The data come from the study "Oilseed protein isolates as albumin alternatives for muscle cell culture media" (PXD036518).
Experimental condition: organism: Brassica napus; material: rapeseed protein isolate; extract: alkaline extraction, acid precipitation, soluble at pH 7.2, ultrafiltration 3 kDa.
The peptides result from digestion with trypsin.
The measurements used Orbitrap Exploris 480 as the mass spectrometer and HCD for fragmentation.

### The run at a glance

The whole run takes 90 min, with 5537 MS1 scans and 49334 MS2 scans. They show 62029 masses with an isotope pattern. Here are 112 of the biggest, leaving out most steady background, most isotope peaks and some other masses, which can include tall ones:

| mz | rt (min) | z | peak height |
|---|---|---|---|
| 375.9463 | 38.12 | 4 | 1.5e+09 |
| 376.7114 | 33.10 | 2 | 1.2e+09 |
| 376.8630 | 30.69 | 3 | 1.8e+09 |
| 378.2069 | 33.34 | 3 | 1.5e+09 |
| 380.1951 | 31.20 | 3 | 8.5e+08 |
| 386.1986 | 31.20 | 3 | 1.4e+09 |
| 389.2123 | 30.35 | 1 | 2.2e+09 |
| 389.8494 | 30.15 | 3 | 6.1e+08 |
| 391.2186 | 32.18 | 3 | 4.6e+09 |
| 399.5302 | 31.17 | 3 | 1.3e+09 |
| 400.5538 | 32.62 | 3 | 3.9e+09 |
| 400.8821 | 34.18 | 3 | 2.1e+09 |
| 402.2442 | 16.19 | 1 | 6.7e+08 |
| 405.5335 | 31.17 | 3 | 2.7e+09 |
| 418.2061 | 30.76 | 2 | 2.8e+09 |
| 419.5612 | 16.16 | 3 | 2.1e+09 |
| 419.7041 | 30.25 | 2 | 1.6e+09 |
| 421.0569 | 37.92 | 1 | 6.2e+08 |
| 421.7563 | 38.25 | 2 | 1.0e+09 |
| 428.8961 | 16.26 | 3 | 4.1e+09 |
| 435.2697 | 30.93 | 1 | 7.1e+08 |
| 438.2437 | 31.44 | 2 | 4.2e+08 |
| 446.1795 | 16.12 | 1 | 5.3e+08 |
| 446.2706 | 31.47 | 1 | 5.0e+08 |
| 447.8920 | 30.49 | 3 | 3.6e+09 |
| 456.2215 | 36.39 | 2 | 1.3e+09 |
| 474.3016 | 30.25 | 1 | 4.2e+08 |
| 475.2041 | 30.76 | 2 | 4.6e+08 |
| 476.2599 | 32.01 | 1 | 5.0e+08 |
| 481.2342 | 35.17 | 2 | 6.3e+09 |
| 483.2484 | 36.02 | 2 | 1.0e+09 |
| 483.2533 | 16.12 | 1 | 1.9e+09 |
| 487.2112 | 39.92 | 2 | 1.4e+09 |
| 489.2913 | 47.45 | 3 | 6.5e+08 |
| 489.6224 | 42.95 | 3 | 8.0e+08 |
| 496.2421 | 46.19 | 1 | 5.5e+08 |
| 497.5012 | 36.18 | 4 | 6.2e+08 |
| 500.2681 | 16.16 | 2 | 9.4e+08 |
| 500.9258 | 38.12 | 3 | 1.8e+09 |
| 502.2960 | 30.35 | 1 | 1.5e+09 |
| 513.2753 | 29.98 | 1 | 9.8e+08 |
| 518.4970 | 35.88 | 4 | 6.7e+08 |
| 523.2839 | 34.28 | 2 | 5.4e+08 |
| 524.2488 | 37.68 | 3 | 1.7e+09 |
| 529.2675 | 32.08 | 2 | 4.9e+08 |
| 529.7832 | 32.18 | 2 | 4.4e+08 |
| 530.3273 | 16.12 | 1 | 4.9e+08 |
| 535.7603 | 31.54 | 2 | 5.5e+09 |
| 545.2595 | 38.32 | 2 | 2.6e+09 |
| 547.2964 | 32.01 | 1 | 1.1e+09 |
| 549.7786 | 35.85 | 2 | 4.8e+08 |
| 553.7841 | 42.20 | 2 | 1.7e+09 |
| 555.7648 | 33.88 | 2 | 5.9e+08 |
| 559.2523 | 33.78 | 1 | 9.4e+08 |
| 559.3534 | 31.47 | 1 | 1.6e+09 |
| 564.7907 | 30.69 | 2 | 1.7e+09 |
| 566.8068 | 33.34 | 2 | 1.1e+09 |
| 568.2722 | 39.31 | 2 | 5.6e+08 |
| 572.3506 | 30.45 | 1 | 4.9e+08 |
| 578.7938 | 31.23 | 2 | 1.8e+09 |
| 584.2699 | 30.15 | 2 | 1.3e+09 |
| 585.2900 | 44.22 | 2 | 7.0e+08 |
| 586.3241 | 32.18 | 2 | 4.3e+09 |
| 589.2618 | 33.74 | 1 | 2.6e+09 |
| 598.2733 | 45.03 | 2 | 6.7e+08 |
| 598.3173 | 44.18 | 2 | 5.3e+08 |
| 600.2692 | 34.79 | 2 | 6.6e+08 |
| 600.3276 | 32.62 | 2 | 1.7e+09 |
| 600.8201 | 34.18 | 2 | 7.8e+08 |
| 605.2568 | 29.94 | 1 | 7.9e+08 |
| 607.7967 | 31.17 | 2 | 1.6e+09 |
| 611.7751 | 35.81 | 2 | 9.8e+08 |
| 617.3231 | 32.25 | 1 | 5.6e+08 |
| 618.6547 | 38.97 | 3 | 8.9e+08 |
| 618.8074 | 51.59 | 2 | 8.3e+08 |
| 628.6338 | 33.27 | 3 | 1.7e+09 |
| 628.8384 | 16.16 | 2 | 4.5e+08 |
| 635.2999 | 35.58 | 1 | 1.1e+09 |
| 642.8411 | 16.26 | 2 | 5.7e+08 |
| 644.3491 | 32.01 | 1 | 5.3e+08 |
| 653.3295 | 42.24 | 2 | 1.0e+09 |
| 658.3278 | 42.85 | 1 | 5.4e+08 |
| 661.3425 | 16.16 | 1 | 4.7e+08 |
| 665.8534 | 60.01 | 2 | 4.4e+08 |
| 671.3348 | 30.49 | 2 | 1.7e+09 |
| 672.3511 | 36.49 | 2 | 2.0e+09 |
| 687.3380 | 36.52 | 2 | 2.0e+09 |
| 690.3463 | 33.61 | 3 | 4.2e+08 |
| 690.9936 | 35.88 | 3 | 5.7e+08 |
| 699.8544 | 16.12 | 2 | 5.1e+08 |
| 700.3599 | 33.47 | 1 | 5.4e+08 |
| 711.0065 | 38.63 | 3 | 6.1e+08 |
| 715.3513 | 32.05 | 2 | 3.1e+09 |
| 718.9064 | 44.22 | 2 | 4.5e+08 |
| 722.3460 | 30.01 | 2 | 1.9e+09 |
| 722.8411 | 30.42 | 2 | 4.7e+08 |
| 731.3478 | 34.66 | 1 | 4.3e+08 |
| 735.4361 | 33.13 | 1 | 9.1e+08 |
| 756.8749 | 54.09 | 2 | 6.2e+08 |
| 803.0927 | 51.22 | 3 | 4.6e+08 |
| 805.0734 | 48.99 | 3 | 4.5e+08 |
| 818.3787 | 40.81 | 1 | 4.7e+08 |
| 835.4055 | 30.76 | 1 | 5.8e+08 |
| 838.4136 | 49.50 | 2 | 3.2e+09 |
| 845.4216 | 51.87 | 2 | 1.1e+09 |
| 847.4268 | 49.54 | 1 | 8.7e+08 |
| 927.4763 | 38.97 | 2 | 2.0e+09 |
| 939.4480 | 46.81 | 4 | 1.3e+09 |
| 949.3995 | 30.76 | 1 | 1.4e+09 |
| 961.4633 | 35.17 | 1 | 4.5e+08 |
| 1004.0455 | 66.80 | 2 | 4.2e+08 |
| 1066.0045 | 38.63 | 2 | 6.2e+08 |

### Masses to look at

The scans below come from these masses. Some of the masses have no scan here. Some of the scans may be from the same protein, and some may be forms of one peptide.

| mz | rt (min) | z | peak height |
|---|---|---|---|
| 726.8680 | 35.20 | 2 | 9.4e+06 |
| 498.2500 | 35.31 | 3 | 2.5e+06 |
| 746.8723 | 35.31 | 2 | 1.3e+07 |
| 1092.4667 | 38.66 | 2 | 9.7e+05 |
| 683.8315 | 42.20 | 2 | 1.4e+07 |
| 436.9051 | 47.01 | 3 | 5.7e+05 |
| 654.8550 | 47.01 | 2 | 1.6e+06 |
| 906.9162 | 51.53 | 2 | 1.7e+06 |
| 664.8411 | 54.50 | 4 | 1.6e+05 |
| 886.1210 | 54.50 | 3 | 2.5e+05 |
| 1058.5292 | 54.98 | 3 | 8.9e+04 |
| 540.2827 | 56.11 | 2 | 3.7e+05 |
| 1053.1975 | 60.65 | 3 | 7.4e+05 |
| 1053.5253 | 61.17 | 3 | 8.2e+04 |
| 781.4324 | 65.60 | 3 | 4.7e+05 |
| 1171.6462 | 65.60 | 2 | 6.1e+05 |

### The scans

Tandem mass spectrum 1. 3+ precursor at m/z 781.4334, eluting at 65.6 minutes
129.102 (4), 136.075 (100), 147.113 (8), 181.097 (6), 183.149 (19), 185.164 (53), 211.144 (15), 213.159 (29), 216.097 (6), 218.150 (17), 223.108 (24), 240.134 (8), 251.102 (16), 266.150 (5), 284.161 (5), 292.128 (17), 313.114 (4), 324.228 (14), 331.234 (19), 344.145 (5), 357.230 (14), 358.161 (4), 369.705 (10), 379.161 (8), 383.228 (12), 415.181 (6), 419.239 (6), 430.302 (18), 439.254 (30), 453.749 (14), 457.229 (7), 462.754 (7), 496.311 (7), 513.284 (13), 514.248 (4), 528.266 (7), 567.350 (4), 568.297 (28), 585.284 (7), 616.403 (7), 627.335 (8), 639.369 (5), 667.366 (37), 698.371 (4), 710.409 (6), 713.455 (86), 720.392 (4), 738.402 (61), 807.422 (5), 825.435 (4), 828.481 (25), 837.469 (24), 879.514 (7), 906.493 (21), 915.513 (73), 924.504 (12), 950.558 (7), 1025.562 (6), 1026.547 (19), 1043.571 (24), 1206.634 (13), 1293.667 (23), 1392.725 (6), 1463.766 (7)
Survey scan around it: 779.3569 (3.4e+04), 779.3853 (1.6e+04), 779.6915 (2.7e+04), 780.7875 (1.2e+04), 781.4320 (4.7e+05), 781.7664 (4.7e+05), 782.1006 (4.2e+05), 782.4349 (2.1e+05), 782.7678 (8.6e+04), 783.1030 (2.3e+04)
Marked peaks: y1 at 147.113, y2 at 218.150, y3 at 331.234, y4 at 430.302, y6 at 616.403, y7 at 713.455, y7^2 at 357.230, y8 at 828.481, y9 at 915.513, y10 at 1043.571, y11 at 1206.634, y12 at 1293.667, y13 at 1392.725, y14 at 1463.766, b2 at 213.159, b8 at 879.514, b9 at 950.558, y1-H2O at 129.102, y10-H2O at 1025.562, y10-NH3 at 1026.547, y10-H2O^2 at 513.284, a2 at 185.164, int. PI-CO at 183.149, int. PI at 211.144, int. QS at 216.097, int. SY-CO at 223.108, int. SY at 251.102, int. PSV-H2O at 266.150, int. PSV at 284.161, int. YQ at 292.128, int. PIL at 324.228, int. DEV at 344.145, int. LDE at 358.161, int. SYQ at 379.161, int. PSVV at 383.228, int. DEVA at 415.181, int. PILD at 439.254, int. LDEV at 457.229, int. PSVVI at 496.311, int. PSVVIA at 567.350, int. PILDE at 568.297, int. PILDEV at 667.366, imm. Y at 136.075
Ranked matches:
1. LVPILDEVAVSYQSDPSVVIAK - 99%
Source protein: Protein disulfide-isomerase (HID58_081513, A0ABQ7Y7Y7)

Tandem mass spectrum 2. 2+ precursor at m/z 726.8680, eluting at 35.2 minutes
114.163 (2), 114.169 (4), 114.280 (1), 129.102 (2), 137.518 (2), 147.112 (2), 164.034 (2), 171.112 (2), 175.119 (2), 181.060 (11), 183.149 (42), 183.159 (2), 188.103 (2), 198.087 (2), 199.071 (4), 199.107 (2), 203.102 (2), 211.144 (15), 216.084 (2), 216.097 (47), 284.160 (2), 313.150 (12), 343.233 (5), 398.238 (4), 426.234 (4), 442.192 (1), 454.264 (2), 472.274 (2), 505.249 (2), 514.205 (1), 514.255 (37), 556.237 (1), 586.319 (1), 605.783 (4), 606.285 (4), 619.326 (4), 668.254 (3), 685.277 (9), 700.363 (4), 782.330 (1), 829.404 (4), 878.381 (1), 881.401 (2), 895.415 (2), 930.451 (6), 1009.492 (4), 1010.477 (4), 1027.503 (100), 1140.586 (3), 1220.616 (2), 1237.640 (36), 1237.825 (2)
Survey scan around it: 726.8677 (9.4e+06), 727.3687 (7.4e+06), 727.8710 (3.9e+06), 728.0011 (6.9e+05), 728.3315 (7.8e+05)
Marked peaks: y1 at 147.112, y3 at 343.233, y4 at 472.274, y5 at 586.319, y6 at 700.363, y7 at 829.404, y8 at 930.451, y9 at 1027.503, y9^2 at 514.255, y10 at 1140.586, y11 at 1237.640, y11^2 at 619.326, b2 at 216.097, b3 at 313.150, b4 at 426.234, y1-H2O at 129.102, y4-H2O at 454.264, y9-H2O at 1009.492, y9-NH3 at 1010.477, y9-H2O^2 at 505.249, y11-NH3 at 1220.616, b2-H2O at 198.087, b2-NH3 at 199.071, a2 at 188.103, a4 at 398.238, int. PT-CO at 171.112, int. PI-CO at 183.149, int. PT at 199.107, int. PI at 211.144, int. PTEN at 442.192, int. PTENN at 556.237, int. PTENNE at 685.277
Ranked matches:
1. SQPIPTENNEPVK - 99%
Source protein: Protein disulfide-isomerase (HID58_081513, A0ABQ7Y7Y7)

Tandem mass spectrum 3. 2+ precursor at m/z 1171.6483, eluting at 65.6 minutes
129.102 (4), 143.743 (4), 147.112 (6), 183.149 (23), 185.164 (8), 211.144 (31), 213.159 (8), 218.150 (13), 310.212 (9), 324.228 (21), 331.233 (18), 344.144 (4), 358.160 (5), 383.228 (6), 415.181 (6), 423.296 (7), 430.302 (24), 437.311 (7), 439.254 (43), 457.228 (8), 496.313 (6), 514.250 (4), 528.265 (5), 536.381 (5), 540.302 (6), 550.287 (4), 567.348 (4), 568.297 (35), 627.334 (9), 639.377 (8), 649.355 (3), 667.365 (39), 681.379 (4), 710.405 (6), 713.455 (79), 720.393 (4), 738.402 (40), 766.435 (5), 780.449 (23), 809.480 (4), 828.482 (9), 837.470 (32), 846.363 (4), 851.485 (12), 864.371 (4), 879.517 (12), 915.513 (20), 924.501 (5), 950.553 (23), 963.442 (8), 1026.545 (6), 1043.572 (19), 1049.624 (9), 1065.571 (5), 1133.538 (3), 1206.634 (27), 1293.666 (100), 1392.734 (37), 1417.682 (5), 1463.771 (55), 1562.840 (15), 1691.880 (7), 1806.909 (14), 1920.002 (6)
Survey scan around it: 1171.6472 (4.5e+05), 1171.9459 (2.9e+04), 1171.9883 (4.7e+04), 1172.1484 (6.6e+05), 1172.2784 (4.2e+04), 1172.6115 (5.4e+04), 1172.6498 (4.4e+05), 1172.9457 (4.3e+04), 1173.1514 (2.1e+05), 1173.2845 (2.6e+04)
The same neutral mass as scan 1, at another charge and at about the same time. Recurring here: scan 1's y7, y8, y9, y10, y11, y12, y13 and y14.
Marked peaks: y1 at 147.112, y2 at 218.150, y3 at 331.233, y4 at 430.302, y7 at 713.455, y8 at 828.482, y9 at 915.513, y10 at 1043.572, y11 at 1206.634, y12 at 1293.666, y13 at 1392.734, y14 at 1463.771, y15 at 1562.840, y16 at 1691.880, y17 at 1806.909, y18 at 1920.002, y20^2 at 1065.571, b2 at 213.159, b3 at 310.212, b4 at 423.296, b5 at 536.381, b7 at 780.449, b8 at 879.517, b9 at 950.553, b10 at 1049.624, y1-H2O at 129.102, y10-NH3 at 1026.545, a2 at 185.164, int. PI-CO at 183.149, int. PI at 211.144, int. PIL at 324.228, int. DEV at 344.144, int. LDE at 358.160, int. PSVV at 383.228, int. DEVA at 415.181, int. PILD at 439.254, int. LDEV at 457.228, int. PSVVI at 496.313, int. PSVVIA at 567.348, int. PILDE at 568.297, int. PILDEV at 667.365
Ranked matches:
1. LVPILDEVAVSYQSDPSVVIAK - 99%
Source protein: Protein disulfide-isomerase (HID58_081513, A0ABQ7Y7Y7)

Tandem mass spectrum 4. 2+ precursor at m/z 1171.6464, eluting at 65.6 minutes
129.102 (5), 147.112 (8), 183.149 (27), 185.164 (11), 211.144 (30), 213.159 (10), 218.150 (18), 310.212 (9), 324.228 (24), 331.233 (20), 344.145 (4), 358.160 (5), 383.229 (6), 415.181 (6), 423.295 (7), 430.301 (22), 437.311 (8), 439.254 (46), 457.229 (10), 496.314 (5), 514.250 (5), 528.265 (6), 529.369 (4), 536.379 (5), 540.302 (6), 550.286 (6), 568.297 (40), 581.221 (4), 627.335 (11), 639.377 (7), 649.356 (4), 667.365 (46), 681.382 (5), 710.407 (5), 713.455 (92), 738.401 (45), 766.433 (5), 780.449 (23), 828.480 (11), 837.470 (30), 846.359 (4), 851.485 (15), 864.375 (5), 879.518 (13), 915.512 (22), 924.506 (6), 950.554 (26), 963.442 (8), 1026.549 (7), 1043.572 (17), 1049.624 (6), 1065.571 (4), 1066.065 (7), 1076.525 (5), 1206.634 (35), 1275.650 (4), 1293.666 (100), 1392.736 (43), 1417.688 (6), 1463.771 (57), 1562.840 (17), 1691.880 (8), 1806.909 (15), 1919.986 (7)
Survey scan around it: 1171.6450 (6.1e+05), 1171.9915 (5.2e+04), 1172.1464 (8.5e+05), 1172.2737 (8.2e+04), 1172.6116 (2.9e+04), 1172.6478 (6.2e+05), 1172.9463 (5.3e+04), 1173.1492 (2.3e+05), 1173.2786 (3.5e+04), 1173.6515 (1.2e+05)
The same neutral mass as scan 1, in a different charge state and at about the same time. Recurring here: that scan's y7, y8, y9, y10, y11, y12, y13 and y14.
Marked peaks: y1 at 147.112, y2 at 218.150, y3 at 331.233, y4 at 430.301, y5 at 529.369, y7 at 713.455, y8 at 828.480, y9 at 915.512, y10 at 1043.572, y11 at 1206.634, y12 at 1293.666, y13 at 1392.736, y14 at 1463.771, y15 at 1562.840, y16 at 1691.880, y17 at 1806.909, y18 at 1919.986, y20^2 at 1065.571, b2 at 213.159, b3 at 310.212, b4 at 423.295, b5 at 536.379, b7 at 780.449, b8 at 879.518, b9 at 950.554, b10 at 1049.624, y1-H2O at 129.102, y10-NH3 at 1026.549, y12-H2O at 1275.650, a2 at 185.164, int. PI-CO at 183.149, int. PI at 211.144, int. PIL at 324.228, int. DEV at 344.145, int. LDE at 358.160, int. PSVV at 383.229, int. DEVA at 415.181, int. PILD at 439.254, int. LDEV at 457.229, int. PSVVI at 496.314, int. PILDE at 568.297, int. PILDEV at 667.365, y20^2 iso1 at 1066.065
Ranked matches:
1. LVPILDEVAVSYQSDPSVVIAK - 99%
Source protein: Protein disulfide-isomerase (HID58_081513, A0ABQ7Y7Y7)

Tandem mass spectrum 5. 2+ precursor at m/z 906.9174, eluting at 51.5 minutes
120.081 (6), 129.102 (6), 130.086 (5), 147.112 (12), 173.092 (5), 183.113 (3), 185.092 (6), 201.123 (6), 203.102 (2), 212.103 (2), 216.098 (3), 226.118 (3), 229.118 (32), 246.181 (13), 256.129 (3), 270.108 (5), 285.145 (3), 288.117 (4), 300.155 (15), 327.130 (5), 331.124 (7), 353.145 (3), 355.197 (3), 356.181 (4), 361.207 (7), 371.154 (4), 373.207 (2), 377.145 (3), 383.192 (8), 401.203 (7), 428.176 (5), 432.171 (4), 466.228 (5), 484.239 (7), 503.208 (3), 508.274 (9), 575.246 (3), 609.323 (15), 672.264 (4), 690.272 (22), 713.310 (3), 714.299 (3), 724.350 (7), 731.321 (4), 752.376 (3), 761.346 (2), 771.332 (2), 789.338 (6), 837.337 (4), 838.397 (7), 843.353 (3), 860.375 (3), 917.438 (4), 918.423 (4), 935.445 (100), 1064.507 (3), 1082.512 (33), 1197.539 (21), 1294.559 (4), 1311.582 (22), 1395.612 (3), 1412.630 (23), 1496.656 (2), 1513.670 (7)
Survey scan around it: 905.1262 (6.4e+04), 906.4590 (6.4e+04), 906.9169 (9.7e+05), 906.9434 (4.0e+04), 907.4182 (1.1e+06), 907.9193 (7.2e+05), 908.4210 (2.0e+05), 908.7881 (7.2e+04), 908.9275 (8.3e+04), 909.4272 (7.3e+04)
Marked peaks: y1 at 147.112, y2 at 246.181, y3 at 361.207, y4 at 508.274, y5 at 609.323, y6 at 724.350, y7 at 838.397, y8 at 935.445, y9 at 1082.512, y10 at 1197.539, y11 at 1311.582, y12 at 1412.630, y13 at 1513.670, b2 at 229.118, b3 at 300.155, b4 at 401.203, b7 at 731.321, y1-H2O at 129.102, y1-NH3 at 130.086, y8-H2O at 917.438, y8-NH3 at 918.423, y9-H2O at 1064.507, y11-NH3 at 1294.559, y12-NH3 at 1395.612, y13-NH3 at 1496.656, b4-H2O at 383.192, b5-H2O at 484.239, b7-H2O at 713.310, b7-NH3 at 714.299, b8-H2O at 860.375, a2 at 201.123, a4 at 373.207, int. AT at 173.092, int. TT-H2O at 185.092, int. TT at 203.102, int. PN at 212.103, int. TN at 216.098, int. DAT-H2O at 270.108, int. DAT at 288.117, int. PND at 327.130, int. TND at 331.124, int. NDF at 377.145, int. PNDT at 428.176, int. TTND at 432.171, int. PNDTF at 575.246, int. PNDTFD at 690.272, imm. F at 120.081
Ranked matches:
1. LDATTNDFPNDTFDVK - 99%
Source protein: Protein disulfide-isomerase (HID58_081513, A0ABQ7Y7Y7)

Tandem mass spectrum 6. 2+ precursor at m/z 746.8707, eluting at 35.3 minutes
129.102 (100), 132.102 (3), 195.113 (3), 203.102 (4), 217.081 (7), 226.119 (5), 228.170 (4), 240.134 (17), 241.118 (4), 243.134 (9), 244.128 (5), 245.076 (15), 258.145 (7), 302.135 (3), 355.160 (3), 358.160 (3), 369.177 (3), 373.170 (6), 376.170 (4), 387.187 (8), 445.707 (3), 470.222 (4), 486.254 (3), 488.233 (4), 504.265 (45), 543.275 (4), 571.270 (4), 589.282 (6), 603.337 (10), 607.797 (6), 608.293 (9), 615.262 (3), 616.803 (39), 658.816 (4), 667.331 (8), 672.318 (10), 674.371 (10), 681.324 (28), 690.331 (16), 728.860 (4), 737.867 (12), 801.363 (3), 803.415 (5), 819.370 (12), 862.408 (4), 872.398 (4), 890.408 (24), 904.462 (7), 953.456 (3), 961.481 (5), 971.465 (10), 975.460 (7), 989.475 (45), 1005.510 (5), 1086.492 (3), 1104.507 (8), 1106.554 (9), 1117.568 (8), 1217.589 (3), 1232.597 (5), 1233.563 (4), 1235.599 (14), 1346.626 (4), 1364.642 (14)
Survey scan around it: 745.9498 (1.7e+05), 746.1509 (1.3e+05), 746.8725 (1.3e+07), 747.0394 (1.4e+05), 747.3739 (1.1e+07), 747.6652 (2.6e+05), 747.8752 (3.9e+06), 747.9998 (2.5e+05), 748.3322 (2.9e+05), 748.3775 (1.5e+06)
Marked peaks: y1 at 132.102, y3 at 376.170, y4 at 504.265, y5 at 603.337, y6 at 674.371, y7 at 803.415, y8 at 904.462, y9 at 1005.510, y10 at 1106.554, y11 at 1235.599, y12 at 1364.642, b2 at 258.145, b3 at 387.187, b4 at 488.233, b5 at 589.282, b6 at 690.331, b7 at 819.370, b8 at 890.408, b8^2 at 445.707, b9 at 989.475, b10 at 1117.568, b11 at 1232.597, b11^2 at 616.803, b12^2 at 681.324, y2-H2O at 243.134, y3-H2O at 358.160, y4-H2O at 486.254, y11-H2O at 1217.589, y12-H2O at 1346.626, b2-H2O at 240.134, b2-NH3 at 241.118, b3-H2O at 369.177, b4-H2O at 470.222, b5-H2O at 571.270, b6-H2O at 672.318, b7-H2O at 801.363, b8-H2O at 872.398, b9-H2O at 971.465, b11-H2O^2 at 607.797, b11-NH3^2 at 608.293, a8 at 862.408, a9 at 961.481, precursor-H2O^2 at 737.867, int. TT at 203.102, int. DE-CO at 217.081, int. VK at 228.170, int. KD at 244.128, int. DE at 245.076, int. TEA at 302.135, int. KDE-H2O at 355.160, int. KDE at 373.170
Ranked matches:
1. KEETTTEAVKDEL - 99%
Source protein: Protein disulfide-isomerase (HID58_081513, A0ABQ7Y7Y7)

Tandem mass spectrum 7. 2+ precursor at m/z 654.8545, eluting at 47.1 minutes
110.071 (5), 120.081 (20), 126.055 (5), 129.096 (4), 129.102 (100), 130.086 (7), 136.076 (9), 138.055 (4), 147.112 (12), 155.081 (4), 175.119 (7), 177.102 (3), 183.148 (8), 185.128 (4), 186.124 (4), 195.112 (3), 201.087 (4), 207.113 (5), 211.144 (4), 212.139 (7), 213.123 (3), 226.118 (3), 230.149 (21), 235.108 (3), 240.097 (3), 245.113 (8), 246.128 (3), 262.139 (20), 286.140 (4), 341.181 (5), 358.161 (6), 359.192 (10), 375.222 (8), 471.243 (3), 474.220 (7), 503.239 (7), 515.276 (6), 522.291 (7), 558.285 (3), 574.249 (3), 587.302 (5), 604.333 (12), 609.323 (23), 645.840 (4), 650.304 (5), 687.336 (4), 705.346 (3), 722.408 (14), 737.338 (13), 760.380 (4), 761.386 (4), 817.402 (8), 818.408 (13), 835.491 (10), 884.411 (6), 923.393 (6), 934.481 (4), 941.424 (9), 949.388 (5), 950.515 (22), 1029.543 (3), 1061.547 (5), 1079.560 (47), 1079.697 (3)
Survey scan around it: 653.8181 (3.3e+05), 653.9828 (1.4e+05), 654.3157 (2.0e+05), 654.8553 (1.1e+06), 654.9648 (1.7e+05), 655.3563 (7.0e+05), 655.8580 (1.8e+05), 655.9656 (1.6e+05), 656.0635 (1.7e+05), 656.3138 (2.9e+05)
Marked peaks: y1 at 147.112, y2 at 262.139, y3 at 375.222, y4 at 522.291, y5 at 609.323, y6 at 722.408, y7 at 835.491, y8 at 950.515, y9 at 1079.560, y10^2 at 604.333, b2 at 230.149, b3 at 359.192, b4 at 474.220, b5 at 587.302, b8 at 934.481, y1-H2O at 129.102, y1-NH3 at 130.086, y2-NH3 at 245.113, y9-H2O at 1061.547, b2-H2O at 212.139, b2-NH3 at 213.123, b3-H2O at 341.181, int. SF-CO at 207.113, int. SF at 235.108, int. EDI at 358.161, int. EDII at 471.243, imm. F at 120.081
Ranked matches:
1. TKEDIISFIDK - 99%
Source protein: Protein disulfide-isomerase (HID58_081513, A0ABQ7Y7Y7)

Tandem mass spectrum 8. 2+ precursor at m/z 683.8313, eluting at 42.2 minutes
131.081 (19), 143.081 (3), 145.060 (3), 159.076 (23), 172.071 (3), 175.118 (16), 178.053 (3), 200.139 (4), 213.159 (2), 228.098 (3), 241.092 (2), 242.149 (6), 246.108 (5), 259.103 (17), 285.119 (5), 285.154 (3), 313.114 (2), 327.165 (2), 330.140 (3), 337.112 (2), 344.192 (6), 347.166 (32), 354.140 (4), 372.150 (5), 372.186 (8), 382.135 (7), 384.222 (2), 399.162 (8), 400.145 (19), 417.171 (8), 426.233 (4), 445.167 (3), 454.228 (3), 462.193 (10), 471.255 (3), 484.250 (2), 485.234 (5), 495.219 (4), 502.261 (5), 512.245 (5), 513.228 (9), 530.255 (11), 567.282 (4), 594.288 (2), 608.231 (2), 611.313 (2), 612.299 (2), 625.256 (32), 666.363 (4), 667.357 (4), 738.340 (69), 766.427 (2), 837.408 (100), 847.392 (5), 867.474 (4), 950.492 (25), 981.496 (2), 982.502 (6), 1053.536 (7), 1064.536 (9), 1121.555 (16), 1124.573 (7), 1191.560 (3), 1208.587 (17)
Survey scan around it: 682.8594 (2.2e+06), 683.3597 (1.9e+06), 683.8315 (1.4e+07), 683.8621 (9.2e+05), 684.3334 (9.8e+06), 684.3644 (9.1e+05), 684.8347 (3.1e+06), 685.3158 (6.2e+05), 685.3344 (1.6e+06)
Marked peaks: y1 at 175.118, y3 at 347.166, y4 at 462.193, y5 at 625.256, y6 at 738.340, y7 at 837.408, y8 at 950.492, y9 at 1064.536, y10 at 1121.555, y11 at 1208.587, b2 at 159.076, b3 at 246.108, b5 at 417.171, b6 at 530.255, y3-NH3 at 330.140, y4-NH3 at 445.167, y5-NH3 at 608.231, y11-NH3 at 1191.560, b3-H2O at 228.098, b4-H2O at 285.119, b5-H2O at 399.162, b5-NH3 at 400.145, b6-H2O at 512.245, b6-NH3 at 513.228, b7-H2O at 611.313, b7-NH3 at 612.299, a2 at 131.081, a6 at 502.261, int. SG at 145.060, int. GN at 172.071, int. IV at 213.159, int. SGN-H2O at 241.092, int. SGN at 259.103, int. GNI at 285.154, int. SGNI at 372.186, int. GNIV at 384.222
Ranked matches:
1. SASGNIVLYDGDR - 99%
Source protein: Protein disulfide-isomerase (HID58_081513, A0ABQ7Y7Y7)

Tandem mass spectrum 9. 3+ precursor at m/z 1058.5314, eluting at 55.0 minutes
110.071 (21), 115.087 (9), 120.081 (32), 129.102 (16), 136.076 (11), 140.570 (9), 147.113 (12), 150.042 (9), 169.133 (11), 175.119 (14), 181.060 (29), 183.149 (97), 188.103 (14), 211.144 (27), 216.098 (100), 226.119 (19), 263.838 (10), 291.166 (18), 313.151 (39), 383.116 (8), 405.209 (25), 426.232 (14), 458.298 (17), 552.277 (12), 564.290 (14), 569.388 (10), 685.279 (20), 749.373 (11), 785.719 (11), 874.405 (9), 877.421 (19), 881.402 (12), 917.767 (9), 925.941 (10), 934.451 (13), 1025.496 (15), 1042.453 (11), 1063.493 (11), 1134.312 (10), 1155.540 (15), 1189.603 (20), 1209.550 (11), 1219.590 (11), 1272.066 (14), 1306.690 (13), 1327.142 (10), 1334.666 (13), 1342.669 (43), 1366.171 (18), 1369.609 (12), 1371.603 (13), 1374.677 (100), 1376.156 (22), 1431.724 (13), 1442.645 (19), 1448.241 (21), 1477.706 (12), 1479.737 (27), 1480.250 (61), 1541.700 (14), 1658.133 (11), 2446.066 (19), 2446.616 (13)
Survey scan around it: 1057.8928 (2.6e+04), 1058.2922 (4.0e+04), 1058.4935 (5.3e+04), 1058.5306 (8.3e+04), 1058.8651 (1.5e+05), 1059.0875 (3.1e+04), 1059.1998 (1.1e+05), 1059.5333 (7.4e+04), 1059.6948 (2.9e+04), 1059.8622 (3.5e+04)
Relative to scan 2, the neutral mass is about 1720.85 Da heavier. Recurring here: that scan's b2, b3, b4 and y1. Moved by the same mass, divided by the ion's charge: that scan's y9^2 to 1374.677 (y25^2 here), y11^2 to 1479.737 (y27^2 here).
Marked peaks: y1 at 147.113, y3 at 291.166, y4 at 405.209, y5 at 552.277, y9 at 1042.453, y10 at 1155.540, y12 at 1371.603, y13 at 1442.645, y14 at 1541.700, y25^2 at 1374.677, y27^2 at 1479.737, b2 at 216.098, b3 at 313.151, b4 at 426.232, y1-H2O at 129.102, y14-CH4SO at 1477.706, y25-CH4SO^2 at 1342.669, y25-NH3^2 at 1366.171, a2 at 188.103, int. PTENNE at 685.279, imm. F at 120.081, y27^2 iso1 at 1480.250
Ranked matches:
1. SQPIPTENNEPVKVVVAESLDEM(+15.99)VFNSGK - 90%
Source protein: Protein disulfide-isomerase (HID58_081513, A0ABQ7Y7Y7)

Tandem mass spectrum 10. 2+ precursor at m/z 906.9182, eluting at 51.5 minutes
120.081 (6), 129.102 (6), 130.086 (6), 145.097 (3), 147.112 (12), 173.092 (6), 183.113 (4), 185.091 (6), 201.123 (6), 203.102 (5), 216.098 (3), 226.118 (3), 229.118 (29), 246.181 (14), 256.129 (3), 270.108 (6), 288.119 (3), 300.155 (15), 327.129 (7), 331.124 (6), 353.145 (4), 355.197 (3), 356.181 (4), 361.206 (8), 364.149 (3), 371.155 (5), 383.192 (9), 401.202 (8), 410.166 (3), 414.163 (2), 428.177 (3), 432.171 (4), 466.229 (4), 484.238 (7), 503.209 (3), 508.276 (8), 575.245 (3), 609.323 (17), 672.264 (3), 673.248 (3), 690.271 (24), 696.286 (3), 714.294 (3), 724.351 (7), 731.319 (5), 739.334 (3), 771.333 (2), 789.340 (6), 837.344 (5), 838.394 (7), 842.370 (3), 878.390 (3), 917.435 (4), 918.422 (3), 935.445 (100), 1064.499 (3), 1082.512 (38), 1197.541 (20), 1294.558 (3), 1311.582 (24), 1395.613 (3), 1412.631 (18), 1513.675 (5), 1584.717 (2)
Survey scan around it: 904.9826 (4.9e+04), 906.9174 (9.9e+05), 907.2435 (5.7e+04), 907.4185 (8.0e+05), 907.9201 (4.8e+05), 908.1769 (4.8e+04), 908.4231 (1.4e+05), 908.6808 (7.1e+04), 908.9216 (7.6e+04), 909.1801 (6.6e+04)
Same precursor as scan 5 and at about the same time. The peaks in common include that scan's y6, y7, y8, y9, y10, y11, y12 and y13.
Marked peaks: y1 at 147.112, y2 at 246.181, y3 at 361.206, y4 at 508.276, y5 at 609.323, y6 at 724.351, y7 at 838.394, y8 at 935.445, y9 at 1082.512, y10 at 1197.541, y11 at 1311.582, y12 at 1412.631, y13 at 1513.675, y14 at 1584.717, b2 at 229.118, b3 at 300.155, b4 at 401.202, b7 at 731.319, b8 at 878.390, y1-H2O at 129.102, y1-NH3 at 130.086, y8-H2O at 917.435, y8-NH3 at 918.422, y9-H2O at 1064.499, y11-NH3 at 1294.558, y12-NH3 at 1395.613, b4-H2O at 383.192, b5-H2O at 484.238, b7-NH3 at 714.294, a2 at 201.123, int. AT-CO at 145.097, int. AT at 173.092, int. TT-H2O at 185.091, int. TT at 203.102, int. TN at 216.098, int. DAT-H2O at 270.108, int. DAT at 288.119, int. PND at 327.129, int. TND at 331.124, int. DTF at 364.149, int. PNDT at 428.177, int. TTND at 432.171, int. PNDTF at 575.245, int. PNDTFD at 690.271, imm. F at 120.081
Ranked matches:
1. LDATTNDFPNDTFDVK - 99%
Source protein: Protein disulfide-isomerase (HID58_081513, A0ABQ7Y7Y7)

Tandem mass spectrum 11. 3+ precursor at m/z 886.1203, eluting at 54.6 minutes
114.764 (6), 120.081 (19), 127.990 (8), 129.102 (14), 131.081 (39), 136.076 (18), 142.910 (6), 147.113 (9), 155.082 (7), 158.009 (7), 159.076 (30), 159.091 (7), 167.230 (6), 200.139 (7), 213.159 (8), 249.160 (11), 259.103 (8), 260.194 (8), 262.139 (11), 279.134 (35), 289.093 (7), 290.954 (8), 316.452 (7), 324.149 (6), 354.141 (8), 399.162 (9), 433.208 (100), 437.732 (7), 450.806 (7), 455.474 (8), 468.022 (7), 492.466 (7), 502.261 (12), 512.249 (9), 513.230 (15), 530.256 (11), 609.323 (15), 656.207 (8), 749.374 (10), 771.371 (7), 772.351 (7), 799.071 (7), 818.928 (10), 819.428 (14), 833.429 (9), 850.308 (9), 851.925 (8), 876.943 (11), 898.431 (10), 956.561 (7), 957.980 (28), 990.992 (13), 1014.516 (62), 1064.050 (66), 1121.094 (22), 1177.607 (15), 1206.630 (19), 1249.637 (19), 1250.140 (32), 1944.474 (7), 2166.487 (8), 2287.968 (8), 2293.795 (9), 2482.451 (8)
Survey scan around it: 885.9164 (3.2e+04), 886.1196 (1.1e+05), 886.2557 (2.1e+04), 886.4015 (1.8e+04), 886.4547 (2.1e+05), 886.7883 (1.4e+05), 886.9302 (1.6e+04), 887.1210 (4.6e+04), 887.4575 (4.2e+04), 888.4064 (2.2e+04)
Against scan 7, this peptide measures about 1347.64 Da heavier. Recurring here: scan 7's y1, y2 and y5.
Marked peaks: y1 at 147.113, y2 at 262.139, y5 at 609.323, y14^2 at 818.928, y16^2 at 957.980, y17^2 at 1014.516, y18^2 at 1064.050, y20^2 at 1177.607, y22^2 at 1249.637, y22^3 at 833.429, b2 at 159.076, b6 at 530.256, y1-H2O at 129.102, b5-H2O at 399.162, b6-H2O at 512.249, b6-NH3 at 513.230, a2 at 131.081, a6 at 502.261, int. IV at 213.159, int. SGN at 259.103, imm. F at 120.081, imm. Y at 136.076, y14^2 iso1 at 819.428, y22^2 iso1 at 1250.140
Ranked matches:
1. SASGNIVLYDGDRTKEDIISFIDK - 90%
Source protein: Protein disulfide-isomerase (HID58_081513, A0ABQ7Y7Y7)

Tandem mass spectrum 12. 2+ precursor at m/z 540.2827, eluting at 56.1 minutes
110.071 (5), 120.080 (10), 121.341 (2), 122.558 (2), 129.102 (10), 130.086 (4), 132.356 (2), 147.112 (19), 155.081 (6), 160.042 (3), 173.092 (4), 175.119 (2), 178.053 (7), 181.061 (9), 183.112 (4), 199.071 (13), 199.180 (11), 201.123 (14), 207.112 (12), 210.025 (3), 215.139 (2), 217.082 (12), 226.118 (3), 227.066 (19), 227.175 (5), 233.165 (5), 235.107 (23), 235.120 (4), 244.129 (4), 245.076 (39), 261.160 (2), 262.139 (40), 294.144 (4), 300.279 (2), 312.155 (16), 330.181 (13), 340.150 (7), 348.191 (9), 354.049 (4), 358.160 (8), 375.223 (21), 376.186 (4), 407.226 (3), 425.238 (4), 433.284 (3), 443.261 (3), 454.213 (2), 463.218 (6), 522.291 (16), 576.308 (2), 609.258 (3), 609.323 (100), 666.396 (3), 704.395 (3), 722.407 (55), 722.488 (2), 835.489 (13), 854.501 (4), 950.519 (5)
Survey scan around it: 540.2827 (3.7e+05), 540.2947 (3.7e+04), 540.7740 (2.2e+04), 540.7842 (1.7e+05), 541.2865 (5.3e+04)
Compared with scan 7, the neutral mass is about 229.14 Da lighter. Recurring here: that scan's y1, y2, y3, y4, y5, y6, y7 and y8. Shifted by that mass: scan 7's b4 to 245.076 (b2 here), b5 to 358.160 (b3 here).
Marked peaks: y1 at 147.112, y2 at 262.139, y3 at 375.223, y4 at 522.291, y5 at 609.323, y6 at 722.407, y7 at 835.489, y8 at 950.519, b2 at 245.076, b3 at 358.160, y1-H2O at 129.102, y1-NH3 at 130.086, y2-H2O at 244.129, y6-H2O at 704.395, b2-H2O at 227.066, b3-H2O at 340.150, a2 at 217.082, int. IS-H2O at 183.112, int. II-CO at 199.180, int. IS at 201.123, int. SF-CO at 207.112, int. II at 227.175, int. FI-CO at 233.165, int. SF at 235.107, int. FI at 261.160, int. ISF-H2O at 330.181, int. ISF at 348.191, int. FID at 376.186, int. SFID at 463.218, imm. F at 120.080
Ranked matches:
1. EDIISFIDK - 99%
Source protein: Protein disulfide-isomerase (HID58_081513, A0ABQ7Y7Y7)

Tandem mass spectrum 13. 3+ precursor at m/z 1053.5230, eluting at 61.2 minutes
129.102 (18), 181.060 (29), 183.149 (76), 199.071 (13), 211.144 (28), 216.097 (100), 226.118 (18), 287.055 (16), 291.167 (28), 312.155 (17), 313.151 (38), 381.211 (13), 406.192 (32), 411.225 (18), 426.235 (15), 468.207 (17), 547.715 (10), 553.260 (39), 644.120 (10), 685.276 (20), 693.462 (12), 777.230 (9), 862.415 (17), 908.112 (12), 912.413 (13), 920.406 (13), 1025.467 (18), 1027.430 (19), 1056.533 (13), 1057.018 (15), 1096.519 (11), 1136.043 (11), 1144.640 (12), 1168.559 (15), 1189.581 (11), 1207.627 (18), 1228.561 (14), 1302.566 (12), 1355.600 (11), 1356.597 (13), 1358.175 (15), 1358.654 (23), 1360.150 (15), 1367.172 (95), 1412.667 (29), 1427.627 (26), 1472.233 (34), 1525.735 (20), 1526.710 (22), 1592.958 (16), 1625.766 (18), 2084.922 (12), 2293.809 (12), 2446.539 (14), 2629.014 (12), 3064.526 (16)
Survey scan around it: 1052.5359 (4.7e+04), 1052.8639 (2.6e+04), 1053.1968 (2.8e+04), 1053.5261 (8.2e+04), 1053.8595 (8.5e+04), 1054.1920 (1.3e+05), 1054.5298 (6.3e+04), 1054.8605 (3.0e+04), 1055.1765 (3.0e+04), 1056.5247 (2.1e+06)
Relative to scan 9, this peptide measures about 15.03 Da lighter. Shared peaks include that scan's b2, b3, b4 and y3. Shifted by that mass, divided by the ion's charge: that scan's y9 to 1027.430, y12 to 1356.597, y13 to 1427.627, y25^2 to 1367.172, y27^2 to 1472.233.
Marked peaks: y3 at 291.167, y4 at 406.192, y5 at 553.260, y8 at 912.413, y9 at 1027.430, y12 at 1356.597, y13 at 1427.627, y14 at 1526.710, y15 at 1625.766, y25^2 at 1367.172, y27^2 at 1472.233, b2 at 216.097, b3 at 313.151, b4 at 426.235, y1-H2O at 129.102, y25-H2O^2 at 1358.175, y25-NH3^2 at 1358.654, b2-NH3 at 199.071, int. PI-CO at 183.149, int. PI at 211.144, int. QP at 226.118, int. PTENNE at 685.276
Ranked matches:
1. SQPIPTENNEPVKVVVAESLDEMVFN(+0.98)SGK - 90%
Source protein: Protein disulfide-isomerase (HID58_081513, A0ABQ7Y7Y7)

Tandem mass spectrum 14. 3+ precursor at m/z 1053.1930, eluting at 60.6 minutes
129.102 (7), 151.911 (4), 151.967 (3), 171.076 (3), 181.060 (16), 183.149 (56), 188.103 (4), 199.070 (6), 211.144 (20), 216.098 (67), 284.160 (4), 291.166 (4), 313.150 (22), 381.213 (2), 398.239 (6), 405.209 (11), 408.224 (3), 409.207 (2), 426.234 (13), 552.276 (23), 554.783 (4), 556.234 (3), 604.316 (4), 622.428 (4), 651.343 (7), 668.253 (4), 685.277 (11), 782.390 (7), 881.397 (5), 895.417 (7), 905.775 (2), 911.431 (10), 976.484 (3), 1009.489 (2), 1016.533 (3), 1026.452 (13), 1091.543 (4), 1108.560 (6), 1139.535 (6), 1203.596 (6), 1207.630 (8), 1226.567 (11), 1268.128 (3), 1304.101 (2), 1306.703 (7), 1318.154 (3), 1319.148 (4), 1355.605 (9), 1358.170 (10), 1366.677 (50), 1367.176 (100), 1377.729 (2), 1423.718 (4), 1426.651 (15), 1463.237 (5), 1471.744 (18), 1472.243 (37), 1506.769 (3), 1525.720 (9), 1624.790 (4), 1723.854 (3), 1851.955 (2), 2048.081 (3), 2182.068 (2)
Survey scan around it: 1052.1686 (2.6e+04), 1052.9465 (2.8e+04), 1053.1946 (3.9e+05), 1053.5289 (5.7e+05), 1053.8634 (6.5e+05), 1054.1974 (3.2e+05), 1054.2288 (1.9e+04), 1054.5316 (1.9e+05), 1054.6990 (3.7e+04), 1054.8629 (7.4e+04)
Relative to scan 13, the neutral mass is about 0.99 Da lighter. Shared peaks include scan 13's b2, b3, b4 and y3. Shifted by that mass: scan 13's y4 to 405.209, y5 to 552.276, y8 to 911.431, y9 to 1026.452, y12 to 1355.605.
Marked peaks: y3 at 291.166, y4 at 405.209, y5 at 552.276, y6 at 651.343, y7 at 782.390, y8 at 911.431, y9 at 1026.452, y10 at 1139.535, y11 at 1226.567, y12 at 1355.605, y13 at 1426.651, y14 at 1525.720, y15 at 1624.790, y16 at 1723.854, y17 at 1851.955, y19 at 2048.081, y24^2 at 1318.154, y25^2 at 1366.677, y27^2 at 1471.744, b2 at 216.098, b3 at 313.150, b4 at 426.234, y1-H2O at 129.102, y25-NH3^2 at 1358.170, y27-NH3^2 at 1463.237, b2-NH3 at 199.070, b4-H2O at 408.224, b4-NH3 at 409.207, a2 at 188.103, a4 at 398.239, int. PI-CO at 183.149, int. PI at 211.144, int. PTENN at 556.234, int. PVKVVV at 622.428, int. PTENNE at 685.277, y25^2 iso1 at 1367.176, y27^2 iso1 at 1472.243
Ranked matches:
1. SQPIPTENNEPVKVVVAESLDEMVFNSGK - 99%
Source protein: Protein disulfide-isomerase (HID58_081513, A0ABQ7Y7Y7)

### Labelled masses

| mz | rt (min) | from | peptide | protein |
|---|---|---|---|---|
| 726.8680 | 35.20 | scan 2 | SQPIPTENNEPVK | Protein disulfide-isomerase (A0ABQ7Y7Y7) |
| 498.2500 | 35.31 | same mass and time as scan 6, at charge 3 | KEETTTEAVKDEL | Protein disulfide-isomerase (A0ABQ7Y7Y7) |
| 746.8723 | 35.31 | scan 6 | KEETTTEAVKDEL | Protein disulfide-isomerase (A0ABQ7Y7Y7) |
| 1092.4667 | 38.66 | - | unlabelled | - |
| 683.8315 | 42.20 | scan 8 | SASGNIVLYDGDR | Protein disulfide-isomerase (A0ABQ7Y7Y7) |
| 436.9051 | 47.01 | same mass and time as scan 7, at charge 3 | TKEDIISFIDK | Protein disulfide-isomerase (A0ABQ7Y7Y7) |
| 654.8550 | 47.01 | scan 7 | TKEDIISFIDK | Protein disulfide-isomerase (A0ABQ7Y7Y7) |
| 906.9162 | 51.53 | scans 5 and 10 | LDATTNDFPNDTFDVK | Protein disulfide-isomerase (A0ABQ7Y7Y7) |
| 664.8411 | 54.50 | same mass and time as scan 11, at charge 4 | SASGNIVLYDGDRTKEDIISFIDK | Protein disulfide-isomerase (A0ABQ7Y7Y7) |
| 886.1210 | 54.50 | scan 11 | SASGNIVLYDGDRTKEDIISFIDK | Protein disulfide-isomerase (A0ABQ7Y7Y7) |
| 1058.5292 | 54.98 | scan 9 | SQPIPTENNEPVKVVVAESLDEM(+15.99)VFNSGK | Protein disulfide-isomerase (A0ABQ7Y7Y7) |
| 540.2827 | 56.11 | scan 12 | EDIISFIDK | Protein disulfide-isomerase (A0ABQ7Y7Y7) |
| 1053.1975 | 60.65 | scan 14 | SQPIPTENNEPVKVVVAESLDEMVFNSGK | Protein disulfide-isomerase (A0ABQ7Y7Y7) |
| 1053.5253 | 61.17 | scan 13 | SQPIPTENNEPVKVVVAESLDEMVFN(+0.98)SGK | Protein disulfide-isomerase (A0ABQ7Y7Y7) |
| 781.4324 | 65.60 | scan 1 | LVPILDEVAVSYQSDPSVVIAK | Protein disulfide-isomerase (A0ABQ7Y7Y7) |
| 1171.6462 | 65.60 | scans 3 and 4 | LVPILDEVAVSYQSDPSVVIAK | Protein disulfide-isomerase (A0ABQ7Y7Y7) |

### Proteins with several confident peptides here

- Scans 1, 2, 3, 4, 5, 6, 7, 8, 9, 10, 11, 12, 13 and 14: 9 peptides of Protein disulfide-isomerase (HID58_081513, A0ABQ7Y7Y7). These scans cover residues 365-393, 410-447, 456-479 and 489-501 of its 501 residues.